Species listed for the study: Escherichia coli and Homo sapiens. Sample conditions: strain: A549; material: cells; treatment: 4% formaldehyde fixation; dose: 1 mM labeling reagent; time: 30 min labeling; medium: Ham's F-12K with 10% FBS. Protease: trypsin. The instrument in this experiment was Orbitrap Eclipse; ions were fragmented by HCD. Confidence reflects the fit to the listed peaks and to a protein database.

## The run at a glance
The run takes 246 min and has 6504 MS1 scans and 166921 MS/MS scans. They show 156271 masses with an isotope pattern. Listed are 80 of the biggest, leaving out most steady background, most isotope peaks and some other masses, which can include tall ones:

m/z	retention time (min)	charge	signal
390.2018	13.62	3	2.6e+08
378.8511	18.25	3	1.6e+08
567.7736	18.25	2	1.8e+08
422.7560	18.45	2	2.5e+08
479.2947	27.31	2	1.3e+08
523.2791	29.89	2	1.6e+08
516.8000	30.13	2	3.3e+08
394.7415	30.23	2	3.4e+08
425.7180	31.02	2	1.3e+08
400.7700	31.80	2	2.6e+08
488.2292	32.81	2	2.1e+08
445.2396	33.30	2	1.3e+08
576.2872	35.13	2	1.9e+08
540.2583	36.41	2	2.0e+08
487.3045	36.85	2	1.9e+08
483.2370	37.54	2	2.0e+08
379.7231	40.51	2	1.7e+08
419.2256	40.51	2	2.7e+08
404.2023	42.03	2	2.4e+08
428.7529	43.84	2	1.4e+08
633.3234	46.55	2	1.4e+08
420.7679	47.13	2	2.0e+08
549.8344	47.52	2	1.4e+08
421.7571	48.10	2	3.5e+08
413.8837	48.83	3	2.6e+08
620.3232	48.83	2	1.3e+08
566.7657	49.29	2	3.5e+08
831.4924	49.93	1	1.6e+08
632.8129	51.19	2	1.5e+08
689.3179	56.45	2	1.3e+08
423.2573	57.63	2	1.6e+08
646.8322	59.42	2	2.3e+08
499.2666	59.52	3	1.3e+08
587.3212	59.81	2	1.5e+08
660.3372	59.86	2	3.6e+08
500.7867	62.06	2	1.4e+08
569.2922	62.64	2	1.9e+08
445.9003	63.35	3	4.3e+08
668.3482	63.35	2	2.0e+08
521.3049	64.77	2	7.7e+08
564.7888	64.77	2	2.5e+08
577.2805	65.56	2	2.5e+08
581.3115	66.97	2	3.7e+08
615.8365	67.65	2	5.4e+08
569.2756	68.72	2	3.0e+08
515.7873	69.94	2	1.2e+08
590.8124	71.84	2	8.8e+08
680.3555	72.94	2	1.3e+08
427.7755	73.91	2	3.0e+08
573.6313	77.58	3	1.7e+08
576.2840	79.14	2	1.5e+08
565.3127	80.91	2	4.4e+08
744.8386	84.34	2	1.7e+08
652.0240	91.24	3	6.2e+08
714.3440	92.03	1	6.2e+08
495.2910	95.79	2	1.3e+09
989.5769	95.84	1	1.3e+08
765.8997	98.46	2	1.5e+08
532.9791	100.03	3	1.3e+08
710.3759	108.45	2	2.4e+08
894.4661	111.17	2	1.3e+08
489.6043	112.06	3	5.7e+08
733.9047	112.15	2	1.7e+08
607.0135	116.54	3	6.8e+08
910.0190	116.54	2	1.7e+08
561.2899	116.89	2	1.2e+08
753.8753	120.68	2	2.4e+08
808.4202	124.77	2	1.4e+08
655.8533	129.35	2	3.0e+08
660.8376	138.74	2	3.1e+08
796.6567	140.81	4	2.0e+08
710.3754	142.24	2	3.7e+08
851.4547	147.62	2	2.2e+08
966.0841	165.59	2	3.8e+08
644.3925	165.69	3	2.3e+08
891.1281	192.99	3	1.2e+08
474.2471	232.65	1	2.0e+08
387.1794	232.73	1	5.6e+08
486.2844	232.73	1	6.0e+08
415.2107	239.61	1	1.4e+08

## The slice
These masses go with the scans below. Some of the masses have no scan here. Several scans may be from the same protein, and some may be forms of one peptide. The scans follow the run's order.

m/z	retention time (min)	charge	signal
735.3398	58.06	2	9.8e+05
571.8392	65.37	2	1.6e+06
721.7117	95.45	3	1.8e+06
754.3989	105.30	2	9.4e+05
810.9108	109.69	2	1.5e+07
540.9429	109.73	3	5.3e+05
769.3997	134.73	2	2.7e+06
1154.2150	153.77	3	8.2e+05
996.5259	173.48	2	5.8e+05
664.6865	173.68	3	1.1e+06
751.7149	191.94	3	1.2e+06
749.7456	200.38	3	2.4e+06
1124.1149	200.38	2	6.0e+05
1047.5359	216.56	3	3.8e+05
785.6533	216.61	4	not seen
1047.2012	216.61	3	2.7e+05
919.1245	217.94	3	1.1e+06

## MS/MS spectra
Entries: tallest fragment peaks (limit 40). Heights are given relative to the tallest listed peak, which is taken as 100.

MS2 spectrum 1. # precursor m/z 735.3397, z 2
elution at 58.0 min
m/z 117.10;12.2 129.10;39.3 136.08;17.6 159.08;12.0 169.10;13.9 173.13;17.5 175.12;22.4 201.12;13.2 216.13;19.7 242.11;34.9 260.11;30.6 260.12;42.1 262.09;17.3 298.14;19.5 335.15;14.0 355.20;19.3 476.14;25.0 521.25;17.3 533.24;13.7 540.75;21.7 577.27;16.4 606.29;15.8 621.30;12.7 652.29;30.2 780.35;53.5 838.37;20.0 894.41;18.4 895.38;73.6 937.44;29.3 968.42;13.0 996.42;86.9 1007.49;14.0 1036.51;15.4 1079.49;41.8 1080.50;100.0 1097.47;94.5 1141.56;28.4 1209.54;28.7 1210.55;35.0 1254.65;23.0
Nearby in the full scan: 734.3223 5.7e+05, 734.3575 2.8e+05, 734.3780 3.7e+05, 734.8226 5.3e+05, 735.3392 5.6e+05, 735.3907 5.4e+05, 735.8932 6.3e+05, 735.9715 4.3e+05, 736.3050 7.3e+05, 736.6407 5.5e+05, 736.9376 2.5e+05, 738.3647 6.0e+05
Candidates:
- TGTLTTN[Deamidated]QMSVC[Carbamidomethyl]R [99%]
Peaks accounted for:
159.08  b2
175.12  y1
242.11  b3-H2O
260.11  int. QM
260.12  b3
335.15  y2
355.20  b4-H2O
521.25  y4
652.29  y5
780.35  y6
895.38  y7
996.42  y8
1097.47  y9
1210.55  y10

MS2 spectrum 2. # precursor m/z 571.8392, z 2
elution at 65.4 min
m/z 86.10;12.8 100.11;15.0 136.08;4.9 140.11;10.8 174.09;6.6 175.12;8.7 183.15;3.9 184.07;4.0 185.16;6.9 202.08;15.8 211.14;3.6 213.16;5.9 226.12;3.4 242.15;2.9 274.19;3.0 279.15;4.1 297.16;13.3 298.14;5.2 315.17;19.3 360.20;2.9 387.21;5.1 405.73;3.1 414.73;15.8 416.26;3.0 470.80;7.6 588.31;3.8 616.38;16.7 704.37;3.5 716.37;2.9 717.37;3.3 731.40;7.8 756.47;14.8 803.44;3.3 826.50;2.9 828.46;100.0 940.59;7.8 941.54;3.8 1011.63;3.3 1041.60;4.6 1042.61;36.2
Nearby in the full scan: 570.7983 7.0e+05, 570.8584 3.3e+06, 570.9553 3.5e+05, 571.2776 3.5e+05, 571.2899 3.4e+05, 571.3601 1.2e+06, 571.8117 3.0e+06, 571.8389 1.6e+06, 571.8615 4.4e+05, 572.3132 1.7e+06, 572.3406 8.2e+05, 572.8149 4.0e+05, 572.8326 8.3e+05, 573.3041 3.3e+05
Candidates:
- MAK[Propionyl]K[Propionyl]NAIVR [90%]
Peaks accounted for:
86.10  imm. L/I
175.12  y1
274.19  y2
387.21  b3
470.80  y7^2+
756.47  y6
940.59  y7
1011.63  y8

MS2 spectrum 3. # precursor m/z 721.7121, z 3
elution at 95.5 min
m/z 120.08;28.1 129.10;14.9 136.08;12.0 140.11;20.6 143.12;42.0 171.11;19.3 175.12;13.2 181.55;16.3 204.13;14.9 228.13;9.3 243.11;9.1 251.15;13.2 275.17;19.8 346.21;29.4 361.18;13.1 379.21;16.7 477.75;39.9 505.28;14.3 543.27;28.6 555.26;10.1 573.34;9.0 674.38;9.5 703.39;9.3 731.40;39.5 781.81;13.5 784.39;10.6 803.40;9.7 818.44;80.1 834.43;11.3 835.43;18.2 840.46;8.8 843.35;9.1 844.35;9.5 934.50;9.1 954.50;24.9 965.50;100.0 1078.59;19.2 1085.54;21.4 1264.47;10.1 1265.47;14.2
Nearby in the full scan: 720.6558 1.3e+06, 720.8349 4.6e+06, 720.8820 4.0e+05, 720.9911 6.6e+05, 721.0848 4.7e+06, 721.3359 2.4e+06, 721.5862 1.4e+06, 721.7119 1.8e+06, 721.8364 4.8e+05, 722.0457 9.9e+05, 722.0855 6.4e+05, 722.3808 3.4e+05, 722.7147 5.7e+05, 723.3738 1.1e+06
Candidates:
- AVNQDKK[Propionyl]NMLFSGTNIAAGK [85%]
- AVNQDK[Propionyl]KNMLFSGTNIAAGK [5%]
Peaks accounted for under the best match:
120.08  imm. F
129.10  y1-H2O
143.12  a2
171.11  b2
204.13  y2
228.13  int. NI
243.11  int. NQ
275.17  y3
346.21  y4
477.75  b8^2+
543.27  b9^2+
573.34  y6
674.38  y7
731.40  y8
818.44  y9
840.46  b7
954.50  b8
965.50  y10
1078.59  y11
1085.54  b9

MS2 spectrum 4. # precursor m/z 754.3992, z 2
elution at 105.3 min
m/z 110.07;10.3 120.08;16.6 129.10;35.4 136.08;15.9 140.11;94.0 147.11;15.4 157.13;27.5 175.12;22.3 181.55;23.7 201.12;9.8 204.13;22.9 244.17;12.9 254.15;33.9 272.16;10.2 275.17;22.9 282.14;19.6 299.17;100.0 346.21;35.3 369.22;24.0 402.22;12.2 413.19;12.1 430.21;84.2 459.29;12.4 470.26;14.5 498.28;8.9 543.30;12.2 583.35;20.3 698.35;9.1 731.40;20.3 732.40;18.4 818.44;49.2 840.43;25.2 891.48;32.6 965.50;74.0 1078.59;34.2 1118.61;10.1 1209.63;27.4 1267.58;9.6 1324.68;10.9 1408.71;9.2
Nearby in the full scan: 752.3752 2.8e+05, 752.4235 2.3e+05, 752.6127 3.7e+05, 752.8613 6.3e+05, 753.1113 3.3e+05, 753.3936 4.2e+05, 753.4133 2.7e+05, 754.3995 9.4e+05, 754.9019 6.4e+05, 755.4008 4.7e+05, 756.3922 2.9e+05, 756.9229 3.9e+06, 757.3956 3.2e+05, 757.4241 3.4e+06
Compared with scan 3, the neutral mass is about 655.33 Da lighter. The peaks in common include scan 3's y2, y3, y4, y8, y9, y10 and y11. Moved by the same mass: scan 3's b8 to 299.17 (b2 here), b9 to 430.21 (b3 here).
Candidates:
- K[Propionyl]NMLFSGTNIAAGK [90%]
Peaks accounted for:
120.08  imm. F
129.10  y1-H2O
147.11  y1
157.13  a1
204.13  y2
275.17  y3
282.14  b2-NH3
299.17  b2
346.21  y4
402.22  a3
413.19  b3-NH3
430.21  b3
459.29  y5
543.30  b4
731.40  y8
818.44  y9
965.50  y10
1078.59  y11
1209.63  y12

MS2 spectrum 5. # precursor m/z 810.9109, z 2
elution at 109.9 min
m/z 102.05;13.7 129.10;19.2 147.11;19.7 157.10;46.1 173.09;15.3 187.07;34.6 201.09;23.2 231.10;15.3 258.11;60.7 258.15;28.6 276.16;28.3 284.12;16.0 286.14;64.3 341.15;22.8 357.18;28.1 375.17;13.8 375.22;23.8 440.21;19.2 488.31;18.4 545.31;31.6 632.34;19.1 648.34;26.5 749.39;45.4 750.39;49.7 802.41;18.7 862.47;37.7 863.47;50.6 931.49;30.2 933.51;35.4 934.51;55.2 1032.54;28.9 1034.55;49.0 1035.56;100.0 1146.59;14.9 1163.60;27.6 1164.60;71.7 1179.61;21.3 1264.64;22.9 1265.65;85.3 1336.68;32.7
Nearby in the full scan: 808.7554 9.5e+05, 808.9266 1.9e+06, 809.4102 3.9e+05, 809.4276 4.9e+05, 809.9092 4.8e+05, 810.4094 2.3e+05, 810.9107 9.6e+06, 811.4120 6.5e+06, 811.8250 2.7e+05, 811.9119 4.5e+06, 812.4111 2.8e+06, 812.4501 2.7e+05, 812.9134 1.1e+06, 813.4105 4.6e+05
Candidates:
- VGEATETALTC[Carbamidomethyl]LVEK [99%]
Peaks accounted for:
102.05  imm. E
129.10  a2
147.11  y1
157.10  b2
173.09  int. AT
187.07  int. GE
201.09  int. EA
231.10  int. TE
258.11  int. GEA
258.15  a3
276.16  y2
286.14  b3
357.18  b4
375.17  int. LTC[Carbamidomethyl]
375.22  y3
440.21  b5-H2O
488.31  y4
648.34  y5
749.39  y6
862.47  y7
933.51  y8
1034.55  y9
1163.60  y10
1264.64  y11

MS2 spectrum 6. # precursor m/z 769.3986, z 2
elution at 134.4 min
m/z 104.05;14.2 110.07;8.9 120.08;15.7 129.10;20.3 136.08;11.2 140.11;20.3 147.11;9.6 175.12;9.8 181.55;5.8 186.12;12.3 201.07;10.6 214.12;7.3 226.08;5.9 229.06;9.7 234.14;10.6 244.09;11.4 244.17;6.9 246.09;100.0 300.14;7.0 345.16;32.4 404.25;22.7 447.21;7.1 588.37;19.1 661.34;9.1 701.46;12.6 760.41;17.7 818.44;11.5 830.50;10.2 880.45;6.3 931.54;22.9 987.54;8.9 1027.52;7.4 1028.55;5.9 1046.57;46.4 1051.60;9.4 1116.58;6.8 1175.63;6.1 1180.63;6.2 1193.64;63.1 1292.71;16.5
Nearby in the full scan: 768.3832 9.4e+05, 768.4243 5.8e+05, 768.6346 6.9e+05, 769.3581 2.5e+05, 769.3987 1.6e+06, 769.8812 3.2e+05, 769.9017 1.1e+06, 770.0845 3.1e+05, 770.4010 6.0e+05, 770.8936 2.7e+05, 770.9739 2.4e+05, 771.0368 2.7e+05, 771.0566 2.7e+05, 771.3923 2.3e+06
Candidates:
- MNVFDTELK[Propionyl]GLSK [90%]
Peaks accounted for:
104.05  imm. M
120.08  imm. F
129.10  y1-H2O
147.11  y1
186.12  int. NV-CO
214.12  int. NV
229.06  b2-NH3
234.14  y2
246.09  b2
345.16  b3
404.25  y4
588.37  y5
701.46  y6
830.50  y7
931.54  y8
1046.57  y9
1175.63  y10-H2O
1193.64  y10
1292.71  y11

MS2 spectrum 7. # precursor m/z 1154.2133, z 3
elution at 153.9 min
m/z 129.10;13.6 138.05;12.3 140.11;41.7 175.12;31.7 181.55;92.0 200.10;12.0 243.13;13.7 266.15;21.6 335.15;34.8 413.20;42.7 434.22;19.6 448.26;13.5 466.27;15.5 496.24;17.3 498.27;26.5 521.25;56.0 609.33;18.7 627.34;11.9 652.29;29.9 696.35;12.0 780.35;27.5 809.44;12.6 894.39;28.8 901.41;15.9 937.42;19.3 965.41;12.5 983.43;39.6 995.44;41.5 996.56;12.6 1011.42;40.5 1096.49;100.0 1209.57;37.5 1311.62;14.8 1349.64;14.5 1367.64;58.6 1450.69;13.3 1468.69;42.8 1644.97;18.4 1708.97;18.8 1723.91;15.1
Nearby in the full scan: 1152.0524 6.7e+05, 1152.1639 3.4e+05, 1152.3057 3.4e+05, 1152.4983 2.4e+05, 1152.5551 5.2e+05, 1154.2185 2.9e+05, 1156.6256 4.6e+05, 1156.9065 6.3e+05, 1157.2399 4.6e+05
Candidates:
- SLPSVETLGC[Carbamidomethyl]TSVIC[Carbamidomethyl]SDK[Propionyl]TGTLTTNQMSVC[Carbamidomethyl]R isolated at M+2 [40%]
Peaks accounted for:
175.12  y1
335.15  y2
413.20  int. PSVE
434.22  y3
466.27  b5-H2O
521.25  y4
627.34  int. PSVETL
652.29  y5
696.35  b7-H2O
780.35  y6
809.44  b8-H2O
894.39  y7
995.44  y8
1096.49  y9
1209.57  y10
1349.64  y12-H2O
1367.64  y12
1468.69  y13

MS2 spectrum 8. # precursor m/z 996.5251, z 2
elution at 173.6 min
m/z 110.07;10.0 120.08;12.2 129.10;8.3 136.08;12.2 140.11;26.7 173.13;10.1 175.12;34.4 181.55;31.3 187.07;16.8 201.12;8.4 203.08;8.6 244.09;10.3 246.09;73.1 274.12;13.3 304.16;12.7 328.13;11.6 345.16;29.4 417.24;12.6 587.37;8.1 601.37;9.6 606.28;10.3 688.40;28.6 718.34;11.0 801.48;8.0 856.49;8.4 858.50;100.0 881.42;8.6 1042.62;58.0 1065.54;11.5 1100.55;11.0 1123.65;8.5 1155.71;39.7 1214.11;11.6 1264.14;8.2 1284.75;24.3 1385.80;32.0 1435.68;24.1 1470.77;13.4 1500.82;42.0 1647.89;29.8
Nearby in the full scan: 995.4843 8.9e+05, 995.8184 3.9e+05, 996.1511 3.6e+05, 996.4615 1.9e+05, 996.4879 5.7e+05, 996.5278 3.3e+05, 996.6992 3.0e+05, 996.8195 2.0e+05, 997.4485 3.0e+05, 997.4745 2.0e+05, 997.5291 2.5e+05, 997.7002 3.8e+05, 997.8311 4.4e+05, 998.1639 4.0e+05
Relative to scan 6, this peptide measures about 454.25 Da heavier. Shared peaks include scan 6's b2 and b3. Shifted by that mass: that scan's y1 to 601.37 (y4 here), y2 to 688.40 (y5 here), y4 to 858.50 (y7 here), y5 to 1042.62 (y8 here), y6 to 1155.71 (y9 here).
Candidates:
- MNVFDTELK[Propionyl]GLSK[Propionyl]IER [90%]
Peaks accounted for:
120.08  imm. F
173.13  int. LS-CO
175.12  y1
201.12  int. LS
246.09  b2
304.16  y2
328.13  b3-NH3
345.16  b3
417.24  y3
601.37  y4
688.40  y5
801.48  y6
858.50  y7
1042.62  y8
1155.71  y9
1284.75  y10
1385.80  y11
1500.82  y12
1647.89  y13

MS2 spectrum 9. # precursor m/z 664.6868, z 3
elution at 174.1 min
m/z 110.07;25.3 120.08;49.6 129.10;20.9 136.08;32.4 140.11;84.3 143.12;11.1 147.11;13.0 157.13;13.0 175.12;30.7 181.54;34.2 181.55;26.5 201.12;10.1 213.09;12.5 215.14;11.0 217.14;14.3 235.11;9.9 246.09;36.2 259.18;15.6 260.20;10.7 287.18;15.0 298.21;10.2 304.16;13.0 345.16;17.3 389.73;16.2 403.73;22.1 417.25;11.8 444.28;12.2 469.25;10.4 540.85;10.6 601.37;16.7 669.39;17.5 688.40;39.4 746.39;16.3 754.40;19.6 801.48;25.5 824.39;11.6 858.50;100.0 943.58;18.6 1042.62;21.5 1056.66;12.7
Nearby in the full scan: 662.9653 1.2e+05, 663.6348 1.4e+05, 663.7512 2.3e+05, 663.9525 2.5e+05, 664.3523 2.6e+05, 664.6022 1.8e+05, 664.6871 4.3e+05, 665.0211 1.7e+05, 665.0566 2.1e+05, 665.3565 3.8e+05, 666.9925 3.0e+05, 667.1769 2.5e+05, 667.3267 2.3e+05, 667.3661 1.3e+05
Same neutral mass as scan 8, in a different charge state. Shared peaks include that scan's y1, y2, y3, y4, y5, y6, y7 and y8.
Candidates:
- MNVFDTELK[Propionyl]GLSK[Propionyl]IER [90%]
Peaks accounted for:
120.08  imm. F
175.12  y1
201.12  int. LS
246.09  b2
298.21  int. LK[Propionyl]
304.16  y2
345.16  b3
417.25  y3
601.37  y4
688.40  y5
801.48  y6
858.50  y7
1042.62  y8

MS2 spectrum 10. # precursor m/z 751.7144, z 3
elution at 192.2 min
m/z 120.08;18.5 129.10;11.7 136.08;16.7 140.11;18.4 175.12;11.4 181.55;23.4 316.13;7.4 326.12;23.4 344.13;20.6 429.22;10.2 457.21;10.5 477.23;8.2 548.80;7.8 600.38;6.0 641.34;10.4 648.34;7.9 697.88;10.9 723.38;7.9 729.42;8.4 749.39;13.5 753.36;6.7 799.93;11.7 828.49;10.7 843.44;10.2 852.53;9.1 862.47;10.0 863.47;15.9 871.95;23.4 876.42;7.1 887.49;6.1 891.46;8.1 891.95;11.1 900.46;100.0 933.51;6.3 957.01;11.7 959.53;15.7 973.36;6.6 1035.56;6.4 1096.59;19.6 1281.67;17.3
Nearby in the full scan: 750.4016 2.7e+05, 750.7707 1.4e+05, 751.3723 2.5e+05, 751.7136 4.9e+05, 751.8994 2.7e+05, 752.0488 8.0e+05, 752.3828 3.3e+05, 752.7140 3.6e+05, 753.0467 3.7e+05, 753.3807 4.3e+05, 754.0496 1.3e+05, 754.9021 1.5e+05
Candidates:
- GVYEK[Propionyl]VGEATETALTC[Carbamidomethyl]LVEK [35%]
Peaks accounted for:
129.10  a2
136.08  imm. Y
477.23  int. YEK[Propionyl]
648.34  y5
749.39  y6
862.47  y7
900.46  b8-H2O
933.51  y8

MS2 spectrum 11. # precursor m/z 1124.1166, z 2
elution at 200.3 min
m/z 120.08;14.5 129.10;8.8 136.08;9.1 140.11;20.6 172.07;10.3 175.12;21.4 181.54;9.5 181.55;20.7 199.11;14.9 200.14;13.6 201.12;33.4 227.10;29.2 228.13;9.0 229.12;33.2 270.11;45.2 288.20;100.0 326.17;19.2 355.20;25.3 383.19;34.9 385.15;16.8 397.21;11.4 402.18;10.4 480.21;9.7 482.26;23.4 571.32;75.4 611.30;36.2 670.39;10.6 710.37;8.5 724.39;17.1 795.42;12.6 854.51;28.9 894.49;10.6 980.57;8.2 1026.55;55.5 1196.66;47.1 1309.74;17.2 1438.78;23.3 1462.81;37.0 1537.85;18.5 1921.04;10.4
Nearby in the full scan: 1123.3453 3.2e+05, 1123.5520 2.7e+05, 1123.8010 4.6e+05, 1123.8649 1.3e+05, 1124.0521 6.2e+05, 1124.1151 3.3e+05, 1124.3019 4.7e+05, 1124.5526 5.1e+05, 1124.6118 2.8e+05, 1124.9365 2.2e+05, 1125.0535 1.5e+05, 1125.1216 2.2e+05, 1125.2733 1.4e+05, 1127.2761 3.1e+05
Candidates:
- DIVPGDIVEIAVGDK[Propionyl]VPADIR [90%]
Peaks accounted for:
175.12  y1
201.12  a2
228.13  int. AVG
229.12  b2
270.11  int. PGD
288.20  y2
383.19  int. PGDI
397.21  int. PADI
482.26  b5
571.32  y5
611.30  int. PGDIVE
670.39  y6
710.37  b7
854.51  y7
1026.55  y9
1196.66  y11
1309.74  y12
1438.78  y13
1537.85  y14

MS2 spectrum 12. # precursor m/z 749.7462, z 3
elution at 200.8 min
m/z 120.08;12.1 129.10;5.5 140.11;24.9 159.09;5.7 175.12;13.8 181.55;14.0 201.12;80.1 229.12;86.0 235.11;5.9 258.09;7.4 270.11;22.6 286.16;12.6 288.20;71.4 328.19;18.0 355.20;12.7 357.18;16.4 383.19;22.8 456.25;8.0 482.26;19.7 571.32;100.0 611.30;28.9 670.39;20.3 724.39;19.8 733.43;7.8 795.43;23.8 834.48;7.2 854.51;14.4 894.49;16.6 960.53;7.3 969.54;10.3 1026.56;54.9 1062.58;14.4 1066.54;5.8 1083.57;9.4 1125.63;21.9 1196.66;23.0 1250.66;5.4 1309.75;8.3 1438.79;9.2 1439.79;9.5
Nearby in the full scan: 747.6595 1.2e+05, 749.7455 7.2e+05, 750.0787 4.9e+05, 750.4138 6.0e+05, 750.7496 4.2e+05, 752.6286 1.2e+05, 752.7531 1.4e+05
Same neutral mass as scan 11, at another charge. Recurring here: scan 11's y2, y5, y6, y7, y9, y11, y12 and y13.
Candidates:
- DIVPGDIVEIAVGDK[Propionyl]VPADIR [90%]
Peaks accounted for:
175.12  y1
201.12  a2
229.12  b2
270.11  int. PGD
286.16  y5^2+
288.20  y2
328.19  b3
357.18  int. GDK[Propionyl]
383.19  int. PGDI
456.25  int. VGDK[Propionyl]
482.26  b5
571.32  y5
611.30  int. PGDIVE
670.39  y6
854.51  y7
960.53  y18^2+
969.54  y8
1026.56  y9
1125.63  y10
1196.66  y11
1309.75  y12
1438.79  y13
1439.79  y13 iso1

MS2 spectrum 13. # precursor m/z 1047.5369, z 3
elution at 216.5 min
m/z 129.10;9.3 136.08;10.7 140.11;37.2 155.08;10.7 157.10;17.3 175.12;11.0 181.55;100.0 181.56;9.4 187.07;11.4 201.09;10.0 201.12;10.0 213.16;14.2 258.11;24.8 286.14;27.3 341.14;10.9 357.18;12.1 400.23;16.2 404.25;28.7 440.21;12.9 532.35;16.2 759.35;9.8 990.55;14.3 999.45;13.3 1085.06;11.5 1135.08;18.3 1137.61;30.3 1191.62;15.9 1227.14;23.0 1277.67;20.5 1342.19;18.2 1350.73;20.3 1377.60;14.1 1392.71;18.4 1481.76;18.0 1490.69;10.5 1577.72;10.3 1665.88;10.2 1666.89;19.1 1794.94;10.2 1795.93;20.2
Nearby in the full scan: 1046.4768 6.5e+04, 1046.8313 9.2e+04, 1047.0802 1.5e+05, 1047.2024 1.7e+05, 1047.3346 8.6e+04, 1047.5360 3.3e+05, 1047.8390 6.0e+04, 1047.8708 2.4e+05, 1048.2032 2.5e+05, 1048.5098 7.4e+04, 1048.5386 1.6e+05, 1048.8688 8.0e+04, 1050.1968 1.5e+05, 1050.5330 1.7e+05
Compared with scan 5, the neutral mass is about 1519.78 Da heavier. Shared peaks include scan 5's b2, b3 and b4. Shifted by that mass: that scan's y1 to 1666.89 (y14 here), y2 to 1795.93 (y15 here).
Candidates:
- VGEATETALTC[Carbamidomethyl]LVEK[Carbamidomethyl]MNVFDTELKGLSK [85%]
Peaks accounted for:
129.10  a2
157.10  b2
187.07  int. GE
201.09  int. EA
201.12  int. LS
213.16  int. LV
258.11  int. GEA
286.14  b3
357.18  b4
404.25  y4
440.21  b5-H2O
532.35  y5
759.35  b8
990.55  y9
1135.08  y19^2+
1137.61  y10
1191.62  y20^2+
1227.14  y21^2+
1277.67  y22^2+
1342.19  y23^2+
1350.73  y12
1392.71  y24^2+
1481.76  y13
1666.89  y14
1795.93  y15

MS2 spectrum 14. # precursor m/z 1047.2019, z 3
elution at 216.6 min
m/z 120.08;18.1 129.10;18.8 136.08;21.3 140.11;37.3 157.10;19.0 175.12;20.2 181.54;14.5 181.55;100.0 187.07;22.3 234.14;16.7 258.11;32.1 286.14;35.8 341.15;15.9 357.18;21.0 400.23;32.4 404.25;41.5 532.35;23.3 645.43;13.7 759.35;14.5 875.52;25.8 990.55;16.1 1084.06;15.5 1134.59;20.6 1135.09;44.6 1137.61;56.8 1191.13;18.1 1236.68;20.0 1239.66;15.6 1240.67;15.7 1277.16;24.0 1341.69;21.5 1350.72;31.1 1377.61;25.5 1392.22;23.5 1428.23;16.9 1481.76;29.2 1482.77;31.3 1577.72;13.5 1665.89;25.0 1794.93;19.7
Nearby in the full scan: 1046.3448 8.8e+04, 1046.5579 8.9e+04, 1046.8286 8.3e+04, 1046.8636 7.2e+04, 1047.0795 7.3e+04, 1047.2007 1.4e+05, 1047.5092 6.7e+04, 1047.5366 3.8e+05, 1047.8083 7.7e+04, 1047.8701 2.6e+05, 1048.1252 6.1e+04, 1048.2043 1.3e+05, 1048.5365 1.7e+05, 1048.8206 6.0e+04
Against scan 13, this peptide measures about 1.01 Da lighter. The peaks in common include scan 13's b4, b8, y4, y5, y9, y10, y12 and y13. Moved by the same mass, divided by the ion's charge: scan 13's y14 to 1665.89, y15 to 1794.93, y19^2+ to 1134.59, y20^2+ to 1191.13, y22^2+ to 1277.16.
Candidates:
- VGEATETALTC[Carbamidomethyl]LVEK[Propionyl]MNVFDTELKGLSK [90%]
Peaks accounted for:
120.08  imm. F
129.10  a2
157.10  b2
187.07  int. GE
234.14  y2
258.11  int. GEA
286.14  b3
357.18  b4
404.25  y4
532.35  y5
645.43  y6
759.35  b8
875.52  y8
990.55  y9
1084.06  y18^2+
1134.59  y19^2+
1135.09  y19^2+ iso1
1137.61  y10
1191.13  y20^2+
1236.68  y11
1277.16  y22^2+
1341.69  y23^2+
1350.72  y12
1392.22  y24^2+
1481.76  y13
1482.77  y13 iso1
1665.89  y14
1794.93  y15

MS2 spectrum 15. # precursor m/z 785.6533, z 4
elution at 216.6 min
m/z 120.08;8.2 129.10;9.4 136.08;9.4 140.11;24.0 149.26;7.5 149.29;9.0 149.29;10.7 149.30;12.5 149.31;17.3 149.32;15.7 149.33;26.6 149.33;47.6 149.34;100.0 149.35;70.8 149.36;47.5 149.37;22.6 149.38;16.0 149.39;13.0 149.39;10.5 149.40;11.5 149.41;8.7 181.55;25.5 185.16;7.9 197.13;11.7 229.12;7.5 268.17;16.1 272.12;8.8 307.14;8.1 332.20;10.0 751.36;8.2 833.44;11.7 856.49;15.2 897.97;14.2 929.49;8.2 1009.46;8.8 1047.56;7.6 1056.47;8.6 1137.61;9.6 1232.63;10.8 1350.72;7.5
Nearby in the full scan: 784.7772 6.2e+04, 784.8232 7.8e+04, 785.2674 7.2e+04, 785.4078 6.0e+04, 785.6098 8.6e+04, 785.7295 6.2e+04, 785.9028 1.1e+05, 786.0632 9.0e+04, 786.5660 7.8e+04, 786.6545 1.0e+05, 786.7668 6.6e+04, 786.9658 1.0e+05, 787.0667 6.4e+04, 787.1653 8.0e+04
Candidates:
- VGEATETALTC[Carbamidomethyl]LVEK[Propionyl]MNVFDTELKGLSK [40%]
Peaks accounted for:
120.08  imm. F
129.10  a2
833.44  y14^2+
897.97  y15^2+
1137.61  y10
1350.72  y12

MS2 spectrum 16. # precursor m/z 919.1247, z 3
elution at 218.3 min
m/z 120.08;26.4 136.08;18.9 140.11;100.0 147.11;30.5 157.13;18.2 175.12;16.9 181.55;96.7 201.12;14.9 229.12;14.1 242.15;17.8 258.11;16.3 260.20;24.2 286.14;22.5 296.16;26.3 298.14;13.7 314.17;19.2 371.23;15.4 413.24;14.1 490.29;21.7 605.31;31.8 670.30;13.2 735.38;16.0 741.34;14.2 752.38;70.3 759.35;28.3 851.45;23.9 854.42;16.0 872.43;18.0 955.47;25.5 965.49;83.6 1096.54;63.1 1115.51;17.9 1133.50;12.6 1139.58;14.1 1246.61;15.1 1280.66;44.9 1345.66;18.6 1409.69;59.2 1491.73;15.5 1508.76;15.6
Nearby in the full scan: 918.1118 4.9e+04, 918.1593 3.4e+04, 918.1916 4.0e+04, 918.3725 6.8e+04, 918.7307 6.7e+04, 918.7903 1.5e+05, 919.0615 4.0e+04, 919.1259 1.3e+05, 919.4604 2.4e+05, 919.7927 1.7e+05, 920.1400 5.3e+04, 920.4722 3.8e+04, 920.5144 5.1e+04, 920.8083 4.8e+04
Candidates:
- VGEATETALTC[Carbamidomethyl]LVEK[Propionyl]MNVFDTELK isolated at M+1 [90%]
Peaks accounted for:
120.08  imm. F
147.11  y1
201.12  int. VE-CO
229.12  int. VE
258.11  int. GEA
260.20  y2
286.14  b3
296.16  int. EK[Propionyl]-H2O
314.17  int. EK[Propionyl]
371.23  y3-H2O
413.24  int. VEK[Propionyl]
490.29  y4
605.31  y5
670.30  b7-H2O
741.34  b8-H2O
752.38  y6
759.35  b8
851.45  y7
854.42  b9-H2O
872.43  b9
955.47  b10-H2O
965.49  y8
1096.54  y9
1115.51  b11-H2O
1133.50  b11
1246.61  b12
1280.66  y10
1345.66  b13
1409.69  y11
1491.73  y12-NH3
1508.76  y12

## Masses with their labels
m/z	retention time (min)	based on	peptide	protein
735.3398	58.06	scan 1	TGTLTTN[Deamidated]QMSVC[Carbamidomethyl]R	ATP2A2 (or a close relative)
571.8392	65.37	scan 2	MAK[Propionyl]K[Propionyl]NAIVR	ATP2A2 (or a close relative)
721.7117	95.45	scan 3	AVNQDKK[Propionyl]NMLFSGTNIAAGK (site uncertain)	ATP2A2 (or a close relative)
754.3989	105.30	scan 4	K[Propionyl]NMLFSGTNIAAGK	ATP2A2 (or a close relative)
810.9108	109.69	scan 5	VGEATETALTC[Carbamidomethyl]LVEK	ATP2A2 (or a close relative)
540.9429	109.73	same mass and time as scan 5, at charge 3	VGEATETALTC[Carbamidomethyl]LVEK	ATP2A2 (or a close relative)
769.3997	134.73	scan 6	MNVFDTELK[Propionyl]GLSK	ATP2A2
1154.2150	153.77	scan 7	SLPSVETLGC[Carbamidomethyl]TSVIC[Carbamidomethyl]SDK[Propionyl]TGTLTTNQMSVC[Carbamidomethyl]R isolated at M+2 (only a guess)	ATP2A2 (or a close relative), if the peptide is right
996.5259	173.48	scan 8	MNVFDTELK[Propionyl]GLSK[Propionyl]IER	ATP2A2
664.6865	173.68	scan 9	MNVFDTELK[Propionyl]GLSK[Propionyl]IER	ATP2A2
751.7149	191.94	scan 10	GVYEK[Propionyl]VGEATETALTC[Carbamidomethyl]LVEK (only a guess)	ATP2A2 (or a close relative), if the peptide is right
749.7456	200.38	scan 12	DIVPGDIVEIAVGDK[Propionyl]VPADIR	ATP2A2
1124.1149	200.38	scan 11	DIVPGDIVEIAVGDK[Propionyl]VPADIR	ATP2A2
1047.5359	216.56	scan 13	VGEATETALTC[Carbamidomethyl]LVEK[Carbamidomethyl]MNVFDTELKGLSK	ATP2A2
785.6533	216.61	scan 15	VGEATETALTC[Carbamidomethyl]LVEK[Propionyl]MNVFDTELKGLSK (only a guess)	ATP2A2, if the peptide is right
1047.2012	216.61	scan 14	VGEATETALTC[Carbamidomethyl]LVEK[Propionyl]MNVFDTELKGLSK	ATP2A2
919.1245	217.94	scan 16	VGEATETALTC[Carbamidomethyl]LVEK[Propionyl]MNVFDTELK isolated at M+1	ATP2A2

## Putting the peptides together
- Scans 1, 2, 3, 4, 5, 6, 8, 9, 11, 12, 13, 14 and 16: 10 peptides of Sarcoplasmic/endoplasmic reticulum calcium ATPase 2 (ATP2A2, P16615). These scans cover residues 144-164, 199-218, 326-334, 353-365 and 437-467 of its 1042 residues. 5 of the peptides could also come from a close relative. Scans 7, 10 and 15 may belong here too.